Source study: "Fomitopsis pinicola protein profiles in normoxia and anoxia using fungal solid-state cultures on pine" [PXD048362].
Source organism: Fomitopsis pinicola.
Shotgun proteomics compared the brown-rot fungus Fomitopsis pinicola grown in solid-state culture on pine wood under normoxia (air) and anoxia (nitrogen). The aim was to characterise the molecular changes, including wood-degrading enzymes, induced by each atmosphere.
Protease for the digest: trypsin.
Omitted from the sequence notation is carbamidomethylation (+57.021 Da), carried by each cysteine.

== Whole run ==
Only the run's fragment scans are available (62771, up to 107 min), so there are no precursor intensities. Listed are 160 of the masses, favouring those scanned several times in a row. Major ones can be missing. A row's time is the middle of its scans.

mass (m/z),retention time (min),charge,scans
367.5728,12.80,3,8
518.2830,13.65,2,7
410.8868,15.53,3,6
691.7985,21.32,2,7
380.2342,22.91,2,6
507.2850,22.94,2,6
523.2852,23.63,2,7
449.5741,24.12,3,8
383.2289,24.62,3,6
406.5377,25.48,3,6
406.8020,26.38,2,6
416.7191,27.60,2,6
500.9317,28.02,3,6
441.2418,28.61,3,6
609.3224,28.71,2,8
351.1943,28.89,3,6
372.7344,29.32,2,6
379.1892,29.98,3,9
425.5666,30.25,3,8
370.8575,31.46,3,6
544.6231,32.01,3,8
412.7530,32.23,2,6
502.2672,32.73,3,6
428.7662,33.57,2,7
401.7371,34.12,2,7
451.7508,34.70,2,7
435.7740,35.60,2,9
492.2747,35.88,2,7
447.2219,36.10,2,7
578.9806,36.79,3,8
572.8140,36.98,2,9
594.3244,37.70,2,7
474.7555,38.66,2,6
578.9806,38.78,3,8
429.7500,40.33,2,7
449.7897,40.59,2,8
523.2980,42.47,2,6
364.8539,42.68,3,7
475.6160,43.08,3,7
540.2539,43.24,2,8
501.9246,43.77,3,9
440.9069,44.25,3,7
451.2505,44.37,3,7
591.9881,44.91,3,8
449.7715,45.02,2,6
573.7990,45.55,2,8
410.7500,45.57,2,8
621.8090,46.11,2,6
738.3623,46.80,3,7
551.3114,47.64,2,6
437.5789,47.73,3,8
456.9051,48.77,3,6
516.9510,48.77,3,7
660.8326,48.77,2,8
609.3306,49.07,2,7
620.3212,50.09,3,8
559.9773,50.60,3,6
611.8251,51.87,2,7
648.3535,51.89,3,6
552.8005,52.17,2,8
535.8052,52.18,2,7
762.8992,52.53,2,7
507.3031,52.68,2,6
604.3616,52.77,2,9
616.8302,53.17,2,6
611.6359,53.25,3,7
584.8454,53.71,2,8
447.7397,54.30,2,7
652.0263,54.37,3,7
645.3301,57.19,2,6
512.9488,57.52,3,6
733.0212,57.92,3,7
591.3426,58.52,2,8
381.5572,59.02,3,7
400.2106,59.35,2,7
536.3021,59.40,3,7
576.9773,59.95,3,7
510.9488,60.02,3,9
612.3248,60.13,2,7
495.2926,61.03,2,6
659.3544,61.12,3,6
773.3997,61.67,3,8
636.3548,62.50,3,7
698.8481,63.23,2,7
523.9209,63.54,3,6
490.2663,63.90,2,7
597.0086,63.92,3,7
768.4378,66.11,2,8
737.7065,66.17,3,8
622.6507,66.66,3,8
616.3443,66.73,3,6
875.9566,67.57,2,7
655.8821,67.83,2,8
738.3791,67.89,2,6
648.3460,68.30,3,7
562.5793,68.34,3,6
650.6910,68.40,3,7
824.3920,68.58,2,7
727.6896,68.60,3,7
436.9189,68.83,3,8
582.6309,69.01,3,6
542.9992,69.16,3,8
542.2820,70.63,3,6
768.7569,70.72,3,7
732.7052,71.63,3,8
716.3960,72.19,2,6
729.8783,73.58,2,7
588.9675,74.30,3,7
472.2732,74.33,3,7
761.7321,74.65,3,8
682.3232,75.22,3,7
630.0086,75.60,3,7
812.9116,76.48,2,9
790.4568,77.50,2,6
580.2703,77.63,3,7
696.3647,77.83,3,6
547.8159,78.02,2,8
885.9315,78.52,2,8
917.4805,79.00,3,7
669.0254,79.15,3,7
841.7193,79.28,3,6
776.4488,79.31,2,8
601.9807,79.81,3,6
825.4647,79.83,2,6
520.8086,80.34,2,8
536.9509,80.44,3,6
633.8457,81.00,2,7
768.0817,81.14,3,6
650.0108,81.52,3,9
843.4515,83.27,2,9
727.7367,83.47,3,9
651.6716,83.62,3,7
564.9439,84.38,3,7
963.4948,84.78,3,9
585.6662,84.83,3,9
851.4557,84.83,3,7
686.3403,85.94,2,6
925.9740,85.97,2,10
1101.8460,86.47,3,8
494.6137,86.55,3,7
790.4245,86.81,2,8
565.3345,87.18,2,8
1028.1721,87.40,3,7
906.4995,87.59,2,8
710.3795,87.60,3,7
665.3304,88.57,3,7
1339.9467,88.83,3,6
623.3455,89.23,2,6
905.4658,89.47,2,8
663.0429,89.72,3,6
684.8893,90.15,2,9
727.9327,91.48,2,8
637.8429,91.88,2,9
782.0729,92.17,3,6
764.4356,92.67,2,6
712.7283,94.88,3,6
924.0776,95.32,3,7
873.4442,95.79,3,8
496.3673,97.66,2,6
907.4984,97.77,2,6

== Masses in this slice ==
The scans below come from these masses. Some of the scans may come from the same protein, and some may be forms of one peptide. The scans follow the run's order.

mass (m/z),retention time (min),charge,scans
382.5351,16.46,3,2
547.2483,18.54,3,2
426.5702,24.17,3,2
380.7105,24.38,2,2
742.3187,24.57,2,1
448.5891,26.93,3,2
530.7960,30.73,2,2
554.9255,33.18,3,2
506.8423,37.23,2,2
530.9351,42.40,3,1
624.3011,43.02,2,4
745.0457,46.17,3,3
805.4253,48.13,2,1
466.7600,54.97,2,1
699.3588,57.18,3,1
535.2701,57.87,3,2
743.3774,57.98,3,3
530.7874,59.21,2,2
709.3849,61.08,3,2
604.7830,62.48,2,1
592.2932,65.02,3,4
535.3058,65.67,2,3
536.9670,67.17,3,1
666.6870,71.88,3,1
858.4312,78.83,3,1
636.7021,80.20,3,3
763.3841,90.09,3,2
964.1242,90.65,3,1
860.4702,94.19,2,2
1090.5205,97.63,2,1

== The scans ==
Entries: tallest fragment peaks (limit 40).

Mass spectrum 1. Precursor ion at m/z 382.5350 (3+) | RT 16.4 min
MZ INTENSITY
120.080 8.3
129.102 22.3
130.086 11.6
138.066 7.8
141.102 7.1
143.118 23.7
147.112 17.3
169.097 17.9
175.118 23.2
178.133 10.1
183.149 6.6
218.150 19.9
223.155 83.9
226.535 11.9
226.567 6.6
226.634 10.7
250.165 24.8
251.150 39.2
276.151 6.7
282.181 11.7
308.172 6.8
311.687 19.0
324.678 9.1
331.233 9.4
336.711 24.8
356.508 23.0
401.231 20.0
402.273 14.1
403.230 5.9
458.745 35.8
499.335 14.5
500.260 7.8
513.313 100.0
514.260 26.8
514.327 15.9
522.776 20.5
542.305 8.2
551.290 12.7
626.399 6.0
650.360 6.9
Labelled peaks: 175.118 (y(1)), 403.230 (y(3)), 336.711 (y(5) 2+), 401.231 (y(6) 2+), 458.745 (y(7) 2+), 522.776 (y(8) 2+), 542.305 (y(4)-NH3), 514.260 (y(8)-NH3 2+)
Top candidate: TQDEIRVER, probability 99%
Protein: L-lactate dehydrogenase (cytochrome) (FOMPIDRAFT_1058029, S8FSM8, Fomitopsis schrenkii)

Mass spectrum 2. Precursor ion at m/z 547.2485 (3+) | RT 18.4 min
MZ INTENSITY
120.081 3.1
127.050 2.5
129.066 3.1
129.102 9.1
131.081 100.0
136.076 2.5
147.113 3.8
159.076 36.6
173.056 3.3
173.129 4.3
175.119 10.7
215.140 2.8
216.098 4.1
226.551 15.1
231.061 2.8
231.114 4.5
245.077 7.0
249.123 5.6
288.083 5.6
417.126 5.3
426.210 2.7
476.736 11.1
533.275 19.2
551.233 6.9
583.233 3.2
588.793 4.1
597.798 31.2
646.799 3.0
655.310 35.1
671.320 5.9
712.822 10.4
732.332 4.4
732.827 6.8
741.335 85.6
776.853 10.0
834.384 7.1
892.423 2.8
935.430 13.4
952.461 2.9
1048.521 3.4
Labelled peaks: 175.119 (y(1)), 426.210 (y(6) 2+), 952.461 (y(7)), 476.736 (y(7) 2+), 533.275 (y(8) 2+), 597.798 (y(9) 2+), 655.310 (y(10) 2+), 712.822 (y(11) 2+), 741.335 (y(12) 2+), 776.853 (y(13) 2+), 159.076 (b(2)), 216.098 (b(3)), 671.320 (y(5)-NH3), 834.384 (y(6)-NH3), 935.430 (y(7)-NH3), 1048.521 (y(8)-NH3), 588.793 (y(9)-H2O 2+), 646.799 (y(10)-NH3 2+), 732.332 (y(12)-H2O 2+), 732.827 (y(12)-NH3 2+), 131.081 (a(2)), 129.066 (int. AG), 173.056 (int. GD), 215.140 (int. IT), 231.061 (int. DD), 245.077 (int. DE), 288.083 (int. GDD), 417.126 (int. GDDE), 136.076 (imm Y)
Top candidate: SAGDDEITYNENRR, probability 99%
Protein: L-lactate dehydrogenase (cytochrome) (FOMPIDRAFT_1058029, S8FSM8, Fomitopsis schrenkii)

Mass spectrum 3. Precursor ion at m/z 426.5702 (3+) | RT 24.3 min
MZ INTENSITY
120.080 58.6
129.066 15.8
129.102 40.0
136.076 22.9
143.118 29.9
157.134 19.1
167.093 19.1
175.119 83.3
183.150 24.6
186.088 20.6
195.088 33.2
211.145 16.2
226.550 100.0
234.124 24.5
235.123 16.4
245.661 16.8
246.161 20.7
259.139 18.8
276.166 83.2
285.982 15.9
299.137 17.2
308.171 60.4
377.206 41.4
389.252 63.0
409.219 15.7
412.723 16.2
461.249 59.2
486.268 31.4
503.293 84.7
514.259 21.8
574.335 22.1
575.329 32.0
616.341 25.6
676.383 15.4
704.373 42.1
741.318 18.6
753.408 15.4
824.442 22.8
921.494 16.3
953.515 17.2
Labelled peaks: 175.119 (y(1)), 276.166 (y(2)), 389.252 (y(3)), 503.293 (y(4)), 574.335 (y(5)), 308.171 (b(3)), 575.329 (b(6)), 704.373 (b(7)), 259.139 (y(2)-NH3), 486.268 (y(4)-NH3), 143.118 (a(2)), 167.093 (int. GH-CO), 183.150 (int. PL-CO), 186.088 (int. AN), 195.088 (int. GH), 211.145 (int. PL)
Top candidate: LGHPLGEANITR, probability 99%
Protein: L-lactate dehydrogenase (cytochrome) (FOMPIDRAFT_1058029, S8FSM8, Fomitopsis schrenkii)

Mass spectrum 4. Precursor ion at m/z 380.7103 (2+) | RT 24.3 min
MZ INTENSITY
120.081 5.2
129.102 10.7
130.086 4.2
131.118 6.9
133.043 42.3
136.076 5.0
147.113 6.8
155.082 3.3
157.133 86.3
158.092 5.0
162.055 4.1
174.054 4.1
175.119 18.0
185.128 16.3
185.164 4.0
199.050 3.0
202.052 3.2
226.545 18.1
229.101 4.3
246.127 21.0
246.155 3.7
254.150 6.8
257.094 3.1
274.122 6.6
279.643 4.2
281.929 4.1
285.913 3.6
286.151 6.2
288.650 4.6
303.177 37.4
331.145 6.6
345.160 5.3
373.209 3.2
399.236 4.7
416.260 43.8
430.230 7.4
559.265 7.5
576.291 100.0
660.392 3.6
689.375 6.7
Labelled peaks: 175.119 (y(1)), 246.155 (y(2)), 303.177 (y(3)), 416.260 (y(4)), 576.291 (y(5)), 288.650 (y(5) 2+), 689.375 (y(6)), 185.128 (b(2)), 345.160 (b(3)), 158.092 (y(1)-NH3), 286.151 (y(3)-NH3), 399.236 (y(4)-NH3), 559.265 (y(5)-NH3), 157.133 (a(2)), 246.127 (int. LC-CO), 274.122 (int. LC), 331.145 (int. CLG), 133.043 (imm C(cam))
Top candidate: ALCLGAR, probability 99%
Protein: L-lactate dehydrogenase (cytochrome) (FOMPIDRAFT_1058029, S8FSM8, Fomitopsis schrenkii)

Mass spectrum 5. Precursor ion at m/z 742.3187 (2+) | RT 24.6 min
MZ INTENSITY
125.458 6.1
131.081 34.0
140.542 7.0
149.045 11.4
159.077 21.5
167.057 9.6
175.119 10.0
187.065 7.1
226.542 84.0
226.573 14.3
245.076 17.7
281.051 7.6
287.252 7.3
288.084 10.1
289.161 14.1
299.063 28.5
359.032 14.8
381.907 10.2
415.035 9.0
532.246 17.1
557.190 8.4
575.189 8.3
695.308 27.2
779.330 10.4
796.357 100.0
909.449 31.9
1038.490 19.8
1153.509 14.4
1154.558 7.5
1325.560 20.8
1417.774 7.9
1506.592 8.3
Compared with scan 2, the neutral mass is about 156.10 Da lighter. Shared peaks include scan 2's b(2) and y(1). Moved by the same mass: that scan's y(7) to 796.357 (y(6) here).
Labelled peaks: 175.119 (y(1)), 289.161 (y(2)), 532.246 (y(4)), 695.308 (y(5)), 796.357 (y(6)), 909.449 (y(7)), 1038.490 (y(8)), 1153.509 (y(9)), 1325.560 (y(11)), 159.077 (b(2)), 575.189 (b(6)), 779.330 (y(6)-NH3), 557.190 (b(6)-H2O), 131.081 (a(2)), 245.076 (int. DE), 288.084 (int. GDD)
Top candidate: SAGDDEITYNENR, probability 99%
Protein: L-lactate dehydrogenase (cytochrome) (FOMPIDRAFT_1058029, S8FSM8, Fomitopsis schrenkii)

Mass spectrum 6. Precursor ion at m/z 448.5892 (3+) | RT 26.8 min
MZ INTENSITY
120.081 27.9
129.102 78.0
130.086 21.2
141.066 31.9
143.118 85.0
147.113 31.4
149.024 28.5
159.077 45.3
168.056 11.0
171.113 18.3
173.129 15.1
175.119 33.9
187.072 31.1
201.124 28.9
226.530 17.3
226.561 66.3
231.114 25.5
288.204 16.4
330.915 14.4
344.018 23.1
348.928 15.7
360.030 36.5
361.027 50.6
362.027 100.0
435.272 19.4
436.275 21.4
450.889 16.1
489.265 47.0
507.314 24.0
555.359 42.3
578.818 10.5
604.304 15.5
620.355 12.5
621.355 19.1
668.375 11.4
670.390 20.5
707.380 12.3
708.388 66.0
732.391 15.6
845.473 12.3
Labelled peaks: 147.113 (y(1)), 489.265 (y(5)), 604.304 (y(6)), 732.391 (y(7)), 845.473 (y(8)), 171.113 (b(2)), 129.102 (y(1)-H2O), 130.086 (y(1)-NH3), 578.818 (y(11)-NH3 2+), 143.118 (a(2))
Top candidate: AVQSLLKDPSTGK, probability 99%
Protein: FAD dependent oxidoreductase domain-containing protein (FOMPIDRAFT_1143829, S8EC61, Fomitopsis schrenkii)

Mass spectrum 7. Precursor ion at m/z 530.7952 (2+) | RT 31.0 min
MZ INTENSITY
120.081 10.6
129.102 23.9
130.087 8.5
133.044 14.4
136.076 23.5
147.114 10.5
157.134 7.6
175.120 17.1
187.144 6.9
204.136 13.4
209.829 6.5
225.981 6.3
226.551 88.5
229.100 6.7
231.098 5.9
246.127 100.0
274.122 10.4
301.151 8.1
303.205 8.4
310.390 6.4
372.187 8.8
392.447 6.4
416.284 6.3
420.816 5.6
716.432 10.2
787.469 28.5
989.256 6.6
Labelled peaks: 147.114 (y(1)), 204.136 (y(2)), 303.205 (y(3)), 416.284 (y(4)), 716.432 (y(7)), 787.469 (y(8)), 274.122 (b(2)), 129.102 (y(1)-H2O), 130.087 (y(1)-NH3), 133.044 (a(1)), 246.127 (a(2)), 301.151 (int. TAQ), 372.187 (int. ATAQ)
Top candidate: CIATAQIVGK, probability 99%
Protein: FAD dependent oxidoreductase domain-containing protein (FOMPIDRAFT_1143829, S8EC61, Fomitopsis schrenkii)

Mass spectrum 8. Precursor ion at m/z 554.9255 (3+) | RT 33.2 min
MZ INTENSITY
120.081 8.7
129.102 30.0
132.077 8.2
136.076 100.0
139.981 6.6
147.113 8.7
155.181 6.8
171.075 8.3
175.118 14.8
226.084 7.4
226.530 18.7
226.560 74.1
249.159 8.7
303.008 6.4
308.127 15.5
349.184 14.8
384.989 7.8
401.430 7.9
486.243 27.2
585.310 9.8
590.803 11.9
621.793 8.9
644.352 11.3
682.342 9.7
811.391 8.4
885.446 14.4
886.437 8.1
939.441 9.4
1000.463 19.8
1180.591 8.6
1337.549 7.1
Labelled peaks: 175.118 (y(1)), 349.184 (y(3)), 486.243 (y(4)), 585.310 (y(5)), 885.446 (y(8)), 1000.463 (y(9)), 621.793 (y(11) 2+), 308.127 (b(3)), 811.391 (y(7)-NH3), 136.076 (imm Y)
Top candidate: SGYINQDGGWVHSSR, probability 99%
Protein: FAD dependent oxidoreductase domain-containing protein (FOMPIDRAFT_1143829, S8EC61, Fomitopsis schrenkii)

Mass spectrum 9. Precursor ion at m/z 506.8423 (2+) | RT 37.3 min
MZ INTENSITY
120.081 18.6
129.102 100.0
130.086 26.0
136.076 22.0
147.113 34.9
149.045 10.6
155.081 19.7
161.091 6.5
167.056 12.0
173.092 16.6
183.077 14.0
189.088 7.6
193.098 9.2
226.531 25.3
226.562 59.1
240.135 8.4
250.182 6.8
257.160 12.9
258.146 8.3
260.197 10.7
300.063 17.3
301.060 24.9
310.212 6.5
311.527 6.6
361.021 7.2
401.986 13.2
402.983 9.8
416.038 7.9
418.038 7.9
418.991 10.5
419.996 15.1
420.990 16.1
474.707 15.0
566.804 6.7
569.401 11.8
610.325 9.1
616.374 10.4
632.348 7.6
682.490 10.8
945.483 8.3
Labelled peaks: 147.113 (y(1)), 260.197 (y(2)), 569.401 (y(5)), 682.490 (y(6)), 129.102 (y(1)-H2O), 130.086 (y(1)-NH3)
Top candidate: TTKLPIVLK, probability 90%
Protein: L-lactate dehydrogenase (cytochrome) (FOMPIDRAFT_1058029, S8FSM8, Fomitopsis schrenkii)

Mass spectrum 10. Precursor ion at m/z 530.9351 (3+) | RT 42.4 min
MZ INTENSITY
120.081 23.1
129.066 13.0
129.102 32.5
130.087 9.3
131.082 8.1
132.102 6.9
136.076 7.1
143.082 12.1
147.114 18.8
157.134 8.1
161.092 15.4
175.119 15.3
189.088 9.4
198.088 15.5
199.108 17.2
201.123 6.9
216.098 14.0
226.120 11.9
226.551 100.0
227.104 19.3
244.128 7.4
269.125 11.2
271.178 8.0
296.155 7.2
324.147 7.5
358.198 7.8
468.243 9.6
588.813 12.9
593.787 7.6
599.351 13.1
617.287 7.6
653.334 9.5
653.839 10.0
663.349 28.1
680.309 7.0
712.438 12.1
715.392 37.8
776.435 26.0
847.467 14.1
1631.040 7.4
Labelled peaks: 175.119 (y(1)), 715.392 (y(6)), 358.198 (y(6) 2+), 588.813 (y(10) 2+), 653.334 (y(11) 2+), 468.243 (y(12) 3+), 189.088 (b(2)), 161.092 (a(2)), 120.081 (imm F), 653.839 (y(11) 2+ iso1)
Top candidate: TSPEFADKPWVGTR, probability 90%
Protein: FAD dependent oxidoreductase domain-containing protein (FOMPIDRAFT_1143829, S8EC61, Fomitopsis schrenkii)

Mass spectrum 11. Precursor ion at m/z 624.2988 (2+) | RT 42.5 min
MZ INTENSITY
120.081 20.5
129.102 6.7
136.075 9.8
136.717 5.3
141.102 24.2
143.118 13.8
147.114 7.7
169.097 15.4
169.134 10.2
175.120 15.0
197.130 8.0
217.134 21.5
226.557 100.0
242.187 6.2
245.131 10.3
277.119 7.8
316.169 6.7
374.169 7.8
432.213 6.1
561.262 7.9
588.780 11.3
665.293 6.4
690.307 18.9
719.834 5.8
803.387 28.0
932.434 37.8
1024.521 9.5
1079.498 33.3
Labelled peaks: 175.120 (y(1)), 432.213 (y(3)), 561.262 (y(4)), 690.307 (y(5)), 803.387 (y(6)), 932.434 (y(7)), 1079.498 (y(8)), 588.780 (y(9) 2+), 169.097 (b(2)), 316.169 (b(3)), 141.102 (a(2)), 217.134 (int. PF-CO), 245.131 (int. PF), 277.119 (int. FE), 374.169 (int. PFE), 120.081 (imm F)
Top candidate: APFELEEQER, probability 99%
Protein: L-lactate dehydrogenase (cytochrome) (FOMPIDRAFT_1058029, S8FSM8, Fomitopsis schrenkii)

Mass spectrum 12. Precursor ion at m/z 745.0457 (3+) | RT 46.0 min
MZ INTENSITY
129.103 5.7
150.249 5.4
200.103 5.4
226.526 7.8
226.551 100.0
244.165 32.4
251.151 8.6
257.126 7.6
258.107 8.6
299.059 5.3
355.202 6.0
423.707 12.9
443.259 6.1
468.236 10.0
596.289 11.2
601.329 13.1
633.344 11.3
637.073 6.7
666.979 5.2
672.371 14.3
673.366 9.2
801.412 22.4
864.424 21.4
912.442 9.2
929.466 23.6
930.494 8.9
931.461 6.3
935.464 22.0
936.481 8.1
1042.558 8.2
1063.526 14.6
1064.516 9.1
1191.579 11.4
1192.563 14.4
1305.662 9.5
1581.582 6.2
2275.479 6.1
Labelled peaks: 244.165 (y(2)), 443.259 (y(4)), 601.329 (y(6)), 672.371 (y(7)), 801.412 (y(8)), 929.466 (y(9)), 1042.558 (y(10)), 251.151 (b(2)), 633.344 (b(6)), 864.424 (b(9)), 935.464 (b(10)), 468.236 (b(10) 2+), 1063.526 (b(11)), 1191.579 (b(12)), 596.289 (b(12) 2+), 931.461 (b(19) 2+), 129.103 (y(1)-H2O), 355.202 (y(3)-NH3), 912.442 (y(9)-NH3), 423.707 (b(9)-H2O 2+), 200.103 (int. AQ), 257.126 (int. QQ), 258.107 (int. QE)
Top candidate: HLGPLDSSGAQQLQEASAAQPK, probability 99%
Protein: L-lactate dehydrogenase (cytochrome) (FOMPIDRAFT_1058029, S8FSM8, Fomitopsis schrenkii)

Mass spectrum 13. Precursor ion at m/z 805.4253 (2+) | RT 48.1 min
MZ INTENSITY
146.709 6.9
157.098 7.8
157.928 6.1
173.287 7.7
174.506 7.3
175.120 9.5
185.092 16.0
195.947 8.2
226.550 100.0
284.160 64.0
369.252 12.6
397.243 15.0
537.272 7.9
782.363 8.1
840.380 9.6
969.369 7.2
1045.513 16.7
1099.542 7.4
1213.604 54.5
Labelled peaks: 1045.513 (y(10)), 1213.604 (y(12)), 185.092 (b(2)), 284.160 (b(3)), 397.243 (b(4)), 157.098 (a(2)), 369.252 (a(4))
Top candidate: SPVLPAPEAASTDINK, probability 90%
Protein: FAD dependent oxidoreductase domain-containing protein (FOMPIDRAFT_1143829, S8EC61, Fomitopsis schrenkii)

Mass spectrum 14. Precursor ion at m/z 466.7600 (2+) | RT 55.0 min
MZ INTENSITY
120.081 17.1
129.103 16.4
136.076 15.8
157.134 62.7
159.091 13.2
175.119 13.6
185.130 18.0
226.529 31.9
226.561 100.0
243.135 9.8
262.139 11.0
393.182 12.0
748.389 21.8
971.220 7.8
Labelled peaks: 262.139 (y(2)), 393.182 (y(3)), 748.389 (y(6)), 185.130 (b(2)), 129.103 (y(1)-H2O), 157.134 (a(2))
Top candidate: AIELLMDK, probability 90%
Protein: FAD dependent oxidoreductase domain-containing protein (FOMPIDRAFT_1143829, S8EC61, Fomitopsis schrenkii)

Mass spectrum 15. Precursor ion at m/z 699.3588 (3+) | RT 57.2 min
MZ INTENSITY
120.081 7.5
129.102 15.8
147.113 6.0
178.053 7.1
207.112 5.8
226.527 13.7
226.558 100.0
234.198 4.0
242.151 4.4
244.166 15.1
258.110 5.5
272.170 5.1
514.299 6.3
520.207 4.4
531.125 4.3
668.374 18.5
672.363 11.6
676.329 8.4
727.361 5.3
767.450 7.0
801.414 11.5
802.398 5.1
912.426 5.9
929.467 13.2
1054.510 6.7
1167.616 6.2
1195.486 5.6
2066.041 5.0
Compared with scan 12, the neutral mass is about 137.06 Da lighter. Shared peaks include scan 12's y(2), y(7), y(8) and y(9). Moved by the same mass: scan 12's b(9) to 727.361 (b(8) here), b(12) to 1054.510 (b(11) here).
Labelled peaks: 147.113 (y(1)), 244.166 (y(2)), 514.299 (y(5)), 672.363 (y(7)), 801.414 (y(8)), 929.467 (y(9)), 727.361 (b(8)), 1054.510 (b(11)), 129.102 (y(1)-H2O)
Top candidate: LGPLDSSGAQQLQEASAAQPK, probability 90%
Protein: L-lactate dehydrogenase (cytochrome) (FOMPIDRAFT_1058029, S8FSM8, Fomitopsis schrenkii)

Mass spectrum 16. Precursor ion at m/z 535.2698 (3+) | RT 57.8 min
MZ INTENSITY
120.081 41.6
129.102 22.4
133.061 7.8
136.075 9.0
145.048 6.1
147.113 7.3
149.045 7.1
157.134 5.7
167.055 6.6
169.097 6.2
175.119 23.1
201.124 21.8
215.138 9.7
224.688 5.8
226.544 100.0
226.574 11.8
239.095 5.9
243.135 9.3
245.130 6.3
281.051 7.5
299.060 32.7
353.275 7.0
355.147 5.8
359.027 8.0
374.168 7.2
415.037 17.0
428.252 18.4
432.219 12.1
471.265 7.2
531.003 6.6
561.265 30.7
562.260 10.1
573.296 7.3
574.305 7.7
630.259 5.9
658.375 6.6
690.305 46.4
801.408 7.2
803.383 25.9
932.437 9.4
Compared with scan 11, the neutral mass is about 356.20 Da heavier. Shared peaks include scan 11's y(1), y(3), y(4), y(5), y(6) and y(7).
Labelled peaks: 175.119 (y(1)), 432.219 (y(3)), 561.265 (y(4)), 690.305 (y(5)), 803.383 (y(6)), 932.437 (y(7)), 428.252 (b(4)), 801.408 (b(7)), 201.124 (a(2)), 120.081 (imm F)
Top candidate: DLKAPFELEEQER, probability 99%
Protein: L-lactate dehydrogenase (cytochrome) (FOMPIDRAFT_1058029, S8FSM8, Fomitopsis schrenkii)

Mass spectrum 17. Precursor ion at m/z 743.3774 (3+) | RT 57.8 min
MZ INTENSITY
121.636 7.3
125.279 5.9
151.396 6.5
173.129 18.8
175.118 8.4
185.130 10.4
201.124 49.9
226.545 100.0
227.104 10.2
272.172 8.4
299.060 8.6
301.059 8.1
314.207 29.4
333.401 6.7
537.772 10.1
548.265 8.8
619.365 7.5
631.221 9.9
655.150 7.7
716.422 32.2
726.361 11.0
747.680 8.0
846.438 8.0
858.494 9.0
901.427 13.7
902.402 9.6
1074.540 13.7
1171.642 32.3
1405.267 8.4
Labelled peaks: 175.118 (y(1)), 272.172 (y(2)), 619.365 (y(5)), 716.422 (y(6)), 858.494 (y(8)), 1171.642 (y(11)), 901.427 (y(17) 2+), 201.124 (b(2)), 314.207 (b(3)), 173.129 (a(2)), 227.104 (int. PE), 631.221 (int. PESSDD)
Top candidate: TVLLPESSDDPSEAAPPHLPR, probability 90%
Protein: FAD dependent oxidoreductase domain-containing protein (FOMPIDRAFT_1143829, S8EC61, Fomitopsis schrenkii)

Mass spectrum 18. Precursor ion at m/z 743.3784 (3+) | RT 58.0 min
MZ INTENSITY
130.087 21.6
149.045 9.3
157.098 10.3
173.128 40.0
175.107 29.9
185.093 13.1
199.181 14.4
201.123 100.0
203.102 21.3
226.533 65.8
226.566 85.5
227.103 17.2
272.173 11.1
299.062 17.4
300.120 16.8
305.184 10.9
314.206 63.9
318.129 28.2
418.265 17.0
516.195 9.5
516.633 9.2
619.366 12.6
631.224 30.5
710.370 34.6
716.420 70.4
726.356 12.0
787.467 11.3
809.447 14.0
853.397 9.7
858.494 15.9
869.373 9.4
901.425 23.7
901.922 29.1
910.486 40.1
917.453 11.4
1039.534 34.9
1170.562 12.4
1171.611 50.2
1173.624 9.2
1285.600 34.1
The same precursor as scan 17 and at about the same time. Shared peaks include that scan's b(2), b(3), y(2), y(5), y(6), y(8) and y(17) 2+.
Labelled peaks: 272.173 (y(2)), 619.366 (y(5)), 716.420 (y(6)), 787.467 (y(7)), 858.494 (y(8)), 1171.611 (y(11)), 901.425 (y(17) 2+), 201.123 (b(2)), 314.206 (b(3)), 809.447 (b(8)-H2O), 173.128 (a(2)), 300.120 (int. DPS), 516.195 (int. PESSD), 631.224 (int. PESSDD), 901.922 (y(17) 2+ iso1)
Top candidate: TVLLPESSDDPSEAAPPHLPR, probability 90%
Protein: FAD dependent oxidoreductase domain-containing protein (FOMPIDRAFT_1143829, S8EC61, Fomitopsis schrenkii)
Likely also present: TTDMETVYELGTK, charge 2, m/z 744.35; its peaks: 203.102 (b(2)), 305.184 (y(3)), 318.129 (b(3)), 418.265 (y(4)), 710.370 (y(6)), 910.486 (y(8)), 1039.534 (y(9)), 1170.562 (y(10)), 1285.600 (y(11))

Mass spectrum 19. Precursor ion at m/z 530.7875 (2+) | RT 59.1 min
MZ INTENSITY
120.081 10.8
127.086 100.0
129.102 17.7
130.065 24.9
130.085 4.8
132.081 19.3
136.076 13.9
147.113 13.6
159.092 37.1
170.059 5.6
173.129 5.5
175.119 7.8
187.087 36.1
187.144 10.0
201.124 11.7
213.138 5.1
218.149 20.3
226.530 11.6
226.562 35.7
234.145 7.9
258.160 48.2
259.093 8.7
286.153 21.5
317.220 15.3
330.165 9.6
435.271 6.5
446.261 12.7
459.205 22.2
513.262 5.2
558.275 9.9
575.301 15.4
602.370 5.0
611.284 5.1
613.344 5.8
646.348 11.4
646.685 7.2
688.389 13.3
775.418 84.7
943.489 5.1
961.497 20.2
Labelled peaks: 147.113 (y(1)), 218.149 (y(2)), 317.220 (y(3)), 446.261 (y(4)), 575.301 (y(5)), 688.389 (y(6)), 775.418 (y(7)), 961.497 (y(8)), 286.153 (b(2)), 129.102 (y(1)-H2O), 130.085 (y(1)-NH3), 201.124 (y(2)-NH3), 558.275 (y(5)-NH3), 943.489 (y(8)-H2O), 258.160 (a(2)), 259.093 (int. EE), 330.165 (int. SLE), 459.205 (int. SLEE), 159.092 (imm W)
Top candidate: VWSLEEVAK, probability 99%
Protein: L-lactate dehydrogenase (cytochrome) (FOMPIDRAFT_1058029, S8FSM8, Fomitopsis schrenkii)

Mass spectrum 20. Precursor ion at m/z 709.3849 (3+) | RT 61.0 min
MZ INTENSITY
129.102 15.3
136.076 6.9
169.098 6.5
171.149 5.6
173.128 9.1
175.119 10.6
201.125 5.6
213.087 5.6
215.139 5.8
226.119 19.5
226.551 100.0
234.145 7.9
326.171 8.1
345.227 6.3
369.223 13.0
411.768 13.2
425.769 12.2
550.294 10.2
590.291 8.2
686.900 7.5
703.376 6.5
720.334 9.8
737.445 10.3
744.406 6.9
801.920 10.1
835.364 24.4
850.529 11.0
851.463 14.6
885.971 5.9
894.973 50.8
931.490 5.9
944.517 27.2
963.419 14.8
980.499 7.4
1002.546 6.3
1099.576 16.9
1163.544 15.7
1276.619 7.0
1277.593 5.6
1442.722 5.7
Labelled peaks: 175.119 (y(1)), 345.227 (y(3)), 720.334 (y(6)), 835.364 (y(7)), 963.419 (y(8)), 1163.544 (y(10)), 1276.619 (y(11)), 737.445 (b(6)), 369.223 (b(6) 2+), 850.529 (b(7)), 425.769 (b(7) 2+), 703.376 (prec-H2O 3+)
Top candidate: KRPINQILSLQDMEDVAR, probability 90%
Protein: L-lactate dehydrogenase (cytochrome) (FOMPIDRAFT_1058029, S8FSM8, Fomitopsis schrenkii)

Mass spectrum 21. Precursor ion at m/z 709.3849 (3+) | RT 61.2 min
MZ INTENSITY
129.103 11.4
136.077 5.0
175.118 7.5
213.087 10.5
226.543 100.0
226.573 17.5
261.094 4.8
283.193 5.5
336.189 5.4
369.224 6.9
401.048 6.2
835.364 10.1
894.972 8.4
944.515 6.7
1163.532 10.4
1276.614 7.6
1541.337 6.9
The same precursor as scan 20 and at about the same time. Shared peaks include that scan's b(6) 2+, y(1), y(7), y(10) and y(11).
Labelled peaks: 175.118 (y(1)), 835.364 (y(7)), 1163.532 (y(10)), 1276.614 (y(11)), 369.224 (b(6) 2+)
Top candidate: KRPINQILSLQDMEDVAR, probability 90%
Protein: L-lactate dehydrogenase (cytochrome) (FOMPIDRAFT_1058029, S8FSM8, Fomitopsis schrenkii)

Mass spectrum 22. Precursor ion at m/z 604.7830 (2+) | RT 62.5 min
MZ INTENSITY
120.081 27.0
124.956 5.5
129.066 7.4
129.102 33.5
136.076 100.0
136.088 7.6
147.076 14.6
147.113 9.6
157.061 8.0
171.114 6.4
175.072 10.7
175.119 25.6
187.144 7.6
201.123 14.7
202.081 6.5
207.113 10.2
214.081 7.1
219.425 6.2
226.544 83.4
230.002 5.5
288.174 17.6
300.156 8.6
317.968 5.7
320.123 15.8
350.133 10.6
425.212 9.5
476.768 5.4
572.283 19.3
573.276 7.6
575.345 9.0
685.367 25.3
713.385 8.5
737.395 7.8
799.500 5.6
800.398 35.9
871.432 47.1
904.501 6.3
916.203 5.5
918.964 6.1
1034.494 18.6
Labelled peaks: 175.119 (y(1)), 425.212 (y(3)), 572.283 (y(4)), 685.367 (y(5)), 800.398 (y(6)), 871.432 (y(7)), 1034.494 (y(8)), 175.072 (b(2)), 157.061 (b(2)-H2O), 320.123 (b(3)-H2O), 147.076 (a(2)), 300.156 (int. ADI), 350.133 (int. YAD), 120.081 (imm F), 136.076 (imm Y)
Top candidate: SSYADIFYSR, probability 99%
Protein: FAD dependent oxidoreductase domain-containing protein (FOMPIDRAFT_1143829, S8EC61, Fomitopsis schrenkii)

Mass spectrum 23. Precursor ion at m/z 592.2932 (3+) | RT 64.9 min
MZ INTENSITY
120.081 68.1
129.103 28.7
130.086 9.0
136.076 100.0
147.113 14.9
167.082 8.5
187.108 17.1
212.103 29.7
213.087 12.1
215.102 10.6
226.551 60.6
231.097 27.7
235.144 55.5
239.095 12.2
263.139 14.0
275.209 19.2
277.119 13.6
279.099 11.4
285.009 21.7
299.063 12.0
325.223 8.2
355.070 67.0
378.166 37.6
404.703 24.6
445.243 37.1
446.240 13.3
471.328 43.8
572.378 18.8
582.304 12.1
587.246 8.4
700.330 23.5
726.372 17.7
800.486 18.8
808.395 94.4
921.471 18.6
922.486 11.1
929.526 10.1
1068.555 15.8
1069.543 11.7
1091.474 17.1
Labelled peaks: 147.113 (y(1)), 445.243 (y(5)), 582.304 (y(6)), 808.395 (y(8)), 404.703 (y(8) 2+), 921.471 (y(9)), 1068.555 (y(10)), 263.139 (b(2)), 378.166 (b(3)), 129.103 (y(1)-H2O), 130.086 (y(1)-NH3), 235.144 (a(2)), 187.108 (int. DV-CO), 212.103 (int. PGG), 213.087 (int. TE-H2O), 215.102 (int. DV), 231.097 (int. TE), 277.119 (int. EF), 279.099 (int. YD), 120.081 (imm F), 136.076 (imm Y)
Top candidate: VYDVTEFLPEHPGGSK, probability 99%
Protein: L-lactate dehydrogenase (cytochrome) (FOMPIDRAFT_1058029, S8FSM8, Fomitopsis schrenkii)

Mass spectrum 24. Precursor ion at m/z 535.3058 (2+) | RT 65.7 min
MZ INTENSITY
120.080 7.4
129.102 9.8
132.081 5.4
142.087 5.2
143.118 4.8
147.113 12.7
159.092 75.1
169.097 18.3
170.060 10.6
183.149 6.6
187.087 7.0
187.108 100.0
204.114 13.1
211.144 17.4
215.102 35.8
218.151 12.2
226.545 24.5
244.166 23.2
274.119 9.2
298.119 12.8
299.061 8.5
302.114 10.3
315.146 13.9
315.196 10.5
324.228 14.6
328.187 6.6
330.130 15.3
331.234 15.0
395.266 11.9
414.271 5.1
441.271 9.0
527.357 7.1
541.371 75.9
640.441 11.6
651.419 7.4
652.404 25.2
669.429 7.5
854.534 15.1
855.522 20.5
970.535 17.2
Labelled peaks: 147.113 (y(1)), 218.151 (y(2)), 331.234 (y(3)), 541.371 (y(5)), 669.429 (y(6)), 970.535 (y(8)), 215.102 (b(2)), 129.102 (y(1)-H2O), 652.404 (y(6)-NH3), 187.108 (a(2)), 183.149 (int. PL-CO), 211.144 (int. PL), 274.119 (int. DW-CO), 302.114 (int. DW), 315.146 (int. WQ), 324.228 (int. PLL), 395.266 (int. PLLA), 159.092 (imm W)
Top candidate: VDWQPLLAK, probability 99%
Protein: L-lactate dehydrogenase (cytochrome) (FOMPIDRAFT_1058029, S8FSM8, Fomitopsis schrenkii)
Likely also present: DVDVILVAPK, charge 2, m/z 534.82; its peaks: 244.166 (y(2)), 330.130 (b(3)), 414.271 (y(4)), 527.357 (y(5)), 640.441 (y(6)), 854.534 (y(8))

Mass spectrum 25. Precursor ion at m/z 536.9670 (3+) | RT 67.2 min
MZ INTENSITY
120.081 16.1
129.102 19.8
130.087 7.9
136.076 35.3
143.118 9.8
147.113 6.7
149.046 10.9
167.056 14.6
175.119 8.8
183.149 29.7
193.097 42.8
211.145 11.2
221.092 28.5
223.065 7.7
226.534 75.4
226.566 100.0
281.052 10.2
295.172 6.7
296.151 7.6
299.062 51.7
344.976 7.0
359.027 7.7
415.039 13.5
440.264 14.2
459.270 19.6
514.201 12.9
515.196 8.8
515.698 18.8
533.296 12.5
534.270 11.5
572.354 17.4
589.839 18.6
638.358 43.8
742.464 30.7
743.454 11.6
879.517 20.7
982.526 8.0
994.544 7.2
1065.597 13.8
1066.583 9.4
Labelled peaks: 175.119 (y(1)), 459.270 (y(4)), 572.354 (y(5)), 742.464 (y(7)), 879.517 (y(8)), 440.264 (y(8) 2+), 994.544 (y(9)), 1065.597 (y(10)), 533.296 (y(10) 2+), 589.839 (y(11) 2+), 638.358 (y(12) 2+), 221.092 (b(2)), 193.097 (a(2)), 534.270 (int. PLADH), 136.076 (imm Y)
Top candidate: GYIPLADHGLIGNLR, probability 99%
Protein: Glycoside hydrolase family 15 protein (DAEQUDRAFT_726619, A0A165QEI2, Daedalea quercina)

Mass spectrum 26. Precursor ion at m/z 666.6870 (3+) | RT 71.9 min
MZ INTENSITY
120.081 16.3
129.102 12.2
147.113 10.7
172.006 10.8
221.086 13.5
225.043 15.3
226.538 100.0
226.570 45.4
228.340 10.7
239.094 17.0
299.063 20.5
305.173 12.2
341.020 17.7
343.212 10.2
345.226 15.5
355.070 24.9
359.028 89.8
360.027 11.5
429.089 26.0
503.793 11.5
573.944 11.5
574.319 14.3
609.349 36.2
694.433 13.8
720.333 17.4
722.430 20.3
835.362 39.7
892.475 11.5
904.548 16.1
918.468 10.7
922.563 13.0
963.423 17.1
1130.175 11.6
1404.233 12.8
Against scan 20, the neutral mass is about 128.09 Da lighter. Recurring here: scan 20's y(3), y(6), y(7) and y(8). Moved by the same mass, divided by the ion's charge: that scan's b(6) to 609.349 (b(5) here), b(6) 2+ to 305.173 (b(5) 2+ here), b(7) to 722.430 (b(6) here).
Labelled peaks: 345.226 (y(3)), 720.333 (y(6)), 835.362 (y(7)), 963.423 (y(8)), 609.349 (b(5)), 305.173 (b(5) 2+), 722.430 (b(6)), 922.563 (b(8)), 904.548 (b(8)-H2O), 694.433 (a(6))
Top candidate: RPINQILSLQDMEDVAR, probability 90%
Protein: L-lactate dehydrogenase (cytochrome) (FOMPIDRAFT_1058029, S8FSM8, Fomitopsis schrenkii)

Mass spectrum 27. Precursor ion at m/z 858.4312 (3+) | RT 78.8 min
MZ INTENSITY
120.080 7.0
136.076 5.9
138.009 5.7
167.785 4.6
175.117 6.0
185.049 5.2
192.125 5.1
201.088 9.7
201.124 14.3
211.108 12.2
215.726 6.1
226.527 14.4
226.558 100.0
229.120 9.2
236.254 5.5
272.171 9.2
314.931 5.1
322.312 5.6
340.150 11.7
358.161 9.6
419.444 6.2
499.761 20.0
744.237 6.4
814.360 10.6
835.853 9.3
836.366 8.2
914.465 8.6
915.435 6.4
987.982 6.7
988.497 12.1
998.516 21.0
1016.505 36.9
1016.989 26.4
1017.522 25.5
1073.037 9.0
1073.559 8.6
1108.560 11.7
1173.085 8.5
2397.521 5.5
Labelled peaks: 175.117 (y(1)), 998.516 (y(9)), 499.761 (y(9) 2+), 914.465 (y(17) 2+), 987.982 (y(18) 2+), 1016.505 (y(19) 2+), 1073.037 (y(20) 2+), 1108.560 (y(21) 2+), 1173.085 (y(22) 2+), 229.120 (b(2)), 358.161 (b(3)), 211.108 (b(2)-H2O), 340.150 (b(3)-H2O), 201.124 (a(2)), 120.080 (imm F)
Top candidate: EVEALGFNAVVMTVDGPVNGNRER, probability 90%
Protein: L-lactate dehydrogenase (cytochrome) (FOMPIDRAFT_1058029, S8FSM8, Fomitopsis schrenkii)

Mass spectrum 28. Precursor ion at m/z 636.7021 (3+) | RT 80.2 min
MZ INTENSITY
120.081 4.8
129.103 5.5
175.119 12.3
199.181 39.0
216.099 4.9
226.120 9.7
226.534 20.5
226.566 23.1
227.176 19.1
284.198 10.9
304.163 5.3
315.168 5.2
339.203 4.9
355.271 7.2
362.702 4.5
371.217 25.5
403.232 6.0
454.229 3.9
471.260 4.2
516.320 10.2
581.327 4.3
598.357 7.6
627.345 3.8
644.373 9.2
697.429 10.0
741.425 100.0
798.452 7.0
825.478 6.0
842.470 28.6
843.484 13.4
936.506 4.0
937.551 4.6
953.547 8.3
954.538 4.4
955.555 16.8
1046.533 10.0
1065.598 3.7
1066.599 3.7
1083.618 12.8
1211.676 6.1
Labelled peaks: 175.119 (y(1)), 304.163 (y(2)), 403.232 (y(3)), 516.320 (y(4)), 644.373 (y(5)), 741.425 (y(6)), 371.217 (y(6) 2+), 842.470 (y(7)), 955.555 (y(8)), 1083.618 (y(9)), 1211.676 (y(10)), 227.176 (b(2)), 284.198 (b(3)), 598.357 (b(6)), 697.429 (b(7)), 825.478 (b(8)), 953.547 (b(9)), 627.345 (y(5)-NH3), 362.702 (y(6)-NH3 2+), 937.551 (y(8)-H2O), 1065.598 (y(9)-H2O), 1066.599 (y(9)-NH3), 581.327 (b(6)-NH3), 936.506 (b(9)-NH3), 199.181 (a(2)), 216.099 (int. TN), 226.120 (int. PQ), 315.168 (int. VTN), 339.203 (int. PQL), 471.260 (int. QQLT)
Top candidate: LLGVTNVQQLTPQLVER, probability 99%
Protein: L-lactate dehydrogenase (cytochrome) (FOMPIDRAFT_1058029, S8FSM8, Fomitopsis schrenkii)

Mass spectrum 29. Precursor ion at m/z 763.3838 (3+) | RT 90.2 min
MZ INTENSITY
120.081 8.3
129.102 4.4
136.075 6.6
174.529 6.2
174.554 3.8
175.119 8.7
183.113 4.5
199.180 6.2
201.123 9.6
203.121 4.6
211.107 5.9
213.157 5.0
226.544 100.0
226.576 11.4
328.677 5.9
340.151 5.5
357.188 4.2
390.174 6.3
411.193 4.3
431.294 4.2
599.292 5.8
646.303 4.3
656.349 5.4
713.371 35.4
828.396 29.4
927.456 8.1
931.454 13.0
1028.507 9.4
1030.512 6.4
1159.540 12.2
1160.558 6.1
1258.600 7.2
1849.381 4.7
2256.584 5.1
Compared with scan 27, this peptide measures about 285.14 Da lighter. The peaks in common include scan 27's y(1). Moved by the same mass, divided by the ion's charge: scan 27's y(9) to 713.371 (y(7) here), y(9) 2+ to 357.188 (y(7) 2+ here).
Labelled peaks: 175.119 (y(1)), 656.349 (y(6)), 328.677 (y(6) 2+), 713.371 (y(7)), 357.188 (y(7) 2+), 828.396 (y(8)), 927.456 (y(9)), 1028.507 (y(10)), 1159.540 (y(11)), 1258.600 (y(12)), 599.292 (b(6)), 931.454 (b(9)), 1030.512 (b(10)), 211.107 (b(2)-H2O), 340.151 (b(3)-H2O), 411.193 (b(4)-H2O), 201.123 (a(2)), 390.174 (int. GFNA), 120.081 (imm F)
Top candidate: EVEALGFNAVVMTVDGPVNGNR, probability 90%
Protein: L-lactate dehydrogenase (cytochrome) (FOMPIDRAFT_1058029, S8FSM8, Fomitopsis schrenkii)

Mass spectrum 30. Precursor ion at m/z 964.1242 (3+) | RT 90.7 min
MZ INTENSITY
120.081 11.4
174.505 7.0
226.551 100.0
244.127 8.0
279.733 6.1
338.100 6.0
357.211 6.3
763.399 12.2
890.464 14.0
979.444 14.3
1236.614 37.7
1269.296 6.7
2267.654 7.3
Labelled peaks: 763.399 (y(7)), 1236.614 (y(11)), 244.127 (b(3)), 357.211 (b(4)), 120.081 (imm F)
Top candidate: TAALVSTDGSIESYCVPNFDSPSVFAR, probability 60%
Protein: Glycoside hydrolase family 15 protein (DAEQUDRAFT_726619, A0A165QEI2, Daedalea quercina), if the peptide is right

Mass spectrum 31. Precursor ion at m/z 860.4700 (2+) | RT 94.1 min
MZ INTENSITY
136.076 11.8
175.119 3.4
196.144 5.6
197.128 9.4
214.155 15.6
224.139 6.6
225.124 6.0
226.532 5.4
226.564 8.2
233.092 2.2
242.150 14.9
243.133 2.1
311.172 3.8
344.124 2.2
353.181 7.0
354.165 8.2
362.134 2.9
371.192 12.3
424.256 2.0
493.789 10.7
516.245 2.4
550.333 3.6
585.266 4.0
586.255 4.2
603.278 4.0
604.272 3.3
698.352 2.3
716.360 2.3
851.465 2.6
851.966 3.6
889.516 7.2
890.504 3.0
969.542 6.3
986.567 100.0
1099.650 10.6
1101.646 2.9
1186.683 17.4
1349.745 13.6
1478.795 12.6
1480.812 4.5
Labelled peaks: 175.119 (y(1)), 550.333 (y(4)), 889.516 (y(7)), 986.567 (y(8)), 493.789 (y(8) 2+), 1099.650 (y(9)), 1186.683 (y(10)), 1349.745 (y(11)), 1478.795 (y(12)), 242.150 (b(2)), 371.192 (b(3)), 969.542 (y(8)-NH3), 224.139 (b(2)-H2O), 225.124 (b(2)-NH3), 353.181 (b(3)-H2O), 354.165 (b(3)-NH3), 516.245 (b(4)-H2O), 603.278 (b(5)-H2O), 716.360 (b(6)-H2O), 214.155 (a(2)), 851.465 (prec-H2O 2+), 243.133 (int. LE), 136.076 (imm Y), 851.966 (prec-H2O 2+ iso1)
Top candidate: QLEYSLPPLEVLYR, probability 99%
Protein: L-lactate dehydrogenase (cytochrome) (FOMPIDRAFT_1058029, S8FSM8, Fomitopsis schrenkii)

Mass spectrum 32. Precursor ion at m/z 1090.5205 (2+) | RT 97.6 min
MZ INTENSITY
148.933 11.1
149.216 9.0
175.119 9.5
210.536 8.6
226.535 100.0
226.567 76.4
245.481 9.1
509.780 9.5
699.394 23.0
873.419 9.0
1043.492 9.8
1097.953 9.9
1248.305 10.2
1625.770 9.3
Labelled peaks: 175.119 (y(1)), 699.394 (y(5))
Top candidate: TTAELDM(ox)SWTDTLPWLQR, probability 60%
Protein: L-lactate dehydrogenase (cytochrome) (FOMPIDRAFT_1058029, S8FSM8, Fomitopsis schrenkii), if the peptide is right

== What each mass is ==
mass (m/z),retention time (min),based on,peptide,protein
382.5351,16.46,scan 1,TQDEIRVER,L-lactate dehydrogenase (cytochrome) (S8FSM8)
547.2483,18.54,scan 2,SAGDDEITYNENRR,L-lactate dehydrogenase (cytochrome) (S8FSM8)
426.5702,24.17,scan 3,LGHPLGEANITR,L-lactate dehydrogenase (cytochrome) (S8FSM8)
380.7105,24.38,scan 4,ALCLGAR,L-lactate dehydrogenase (cytochrome) (S8FSM8)
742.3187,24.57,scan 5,SAGDDEITYNENR,L-lactate dehydrogenase (cytochrome) (S8FSM8)
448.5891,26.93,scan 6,AVQSLLKDPSTGK,FAD dependent oxidoreductase domain-containing protein (S8EC61)
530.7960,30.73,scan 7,CIATAQIVGK,FAD dependent oxidoreductase domain-containing protein (S8EC61)
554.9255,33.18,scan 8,SGYINQDGGWVHSSR,FAD dependent oxidoreductase domain-containing protein (S8EC61)
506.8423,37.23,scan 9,TTKLPIVLK,L-lactate dehydrogenase (cytochrome) (S8FSM8)
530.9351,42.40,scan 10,TSPEFADKPWVGTR,FAD dependent oxidoreductase domain-containing protein (S8EC61)
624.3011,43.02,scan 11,APFELEEQER,L-lactate dehydrogenase (cytochrome) (S8FSM8)
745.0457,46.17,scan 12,HLGPLDSSGAQQLQEASAAQPK,L-lactate dehydrogenase (cytochrome) (S8FSM8)
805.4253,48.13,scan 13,SPVLPAPEAASTDINK,FAD dependent oxidoreductase domain-containing protein (S8EC61)
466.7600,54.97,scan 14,AIELLMDK,FAD dependent oxidoreductase domain-containing protein (S8EC61)
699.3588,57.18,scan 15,LGPLDSSGAQQLQEASAAQPK,L-lactate dehydrogenase (cytochrome) (S8FSM8)
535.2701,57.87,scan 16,DLKAPFELEEQER,L-lactate dehydrogenase (cytochrome) (S8FSM8)
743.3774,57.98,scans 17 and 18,TVLLPESSDDPSEAAPPHLPR,FAD dependent oxidoreductase domain-containing protein (S8EC61)
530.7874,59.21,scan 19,VWSLEEVAK,L-lactate dehydrogenase (cytochrome) (S8FSM8)
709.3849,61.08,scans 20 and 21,KRPINQILSLQDMEDVAR,L-lactate dehydrogenase (cytochrome) (S8FSM8)
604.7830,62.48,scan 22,SSYADIFYSR,FAD dependent oxidoreductase domain-containing protein (S8EC61)
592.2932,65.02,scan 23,VYDVTEFLPEHPGGSK,L-lactate dehydrogenase (cytochrome) (S8FSM8)
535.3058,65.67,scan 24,VDWQPLLAK,L-lactate dehydrogenase (cytochrome) (S8FSM8)
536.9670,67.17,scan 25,GYIPLADHGLIGNLR,Glycoside hydrolase family 15 protein (A0A165QEI2)
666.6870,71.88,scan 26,RPINQILSLQDMEDVAR,L-lactate dehydrogenase (cytochrome) (S8FSM8)
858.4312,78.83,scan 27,EVEALGFNAVVMTVDGPVNGNRER,L-lactate dehydrogenase (cytochrome) (S8FSM8)
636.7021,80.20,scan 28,LLGVTNVQQLTPQLVER,L-lactate dehydrogenase (cytochrome) (S8FSM8)
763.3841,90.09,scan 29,EVEALGFNAVVMTVDGPVNGNR,L-lactate dehydrogenase (cytochrome) (S8FSM8)
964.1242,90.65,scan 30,TAALVSTDGSIESYCVPNFDSPSVFAR (uncertain),"Glycoside hydrolase family 15 protein (A0A165QEI2), if the peptide is right"
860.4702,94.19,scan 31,QLEYSLPPLEVLYR,L-lactate dehydrogenase (cytochrome) (S8FSM8)
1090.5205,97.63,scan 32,TTAELDM(ox)SWTDTLPWLQR (uncertain),"L-lactate dehydrogenase (cytochrome) (S8FSM8), if the peptide is right"

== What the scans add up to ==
- Scans 1, 2, 3, 4, 5, 9, 11, 12, 15, 16, 19, 20, 21, 23, 24, 26, 27, 28, 29 and 31: 19 peptides of L-lactate dehydrogenase (cytochrome) (FOMPIDRAFT_1058029, S8FSM8, Fomitopsis schrenkii). These scans cover residues 4-12, 27-42, 74-104, 109-126, 139-152, 195-206, 258-294, 357-365, 393-406, 435-441 and 478-503 of its 504 residues. Scan 32 may belong here too.
- Scans 6, 7, 8, 10, 13, 14, 17, 18 and 22: 8 peptides of FAD dependent oxidoreductase domain-containing protein (FOMPIDRAFT_1143829, S8EC61, Fomitopsis schrenkii). These scans cover residues 32-47, 51-60, 109-129, 139-161, 174-186, 224-233 and 326-339 of its 429 residues.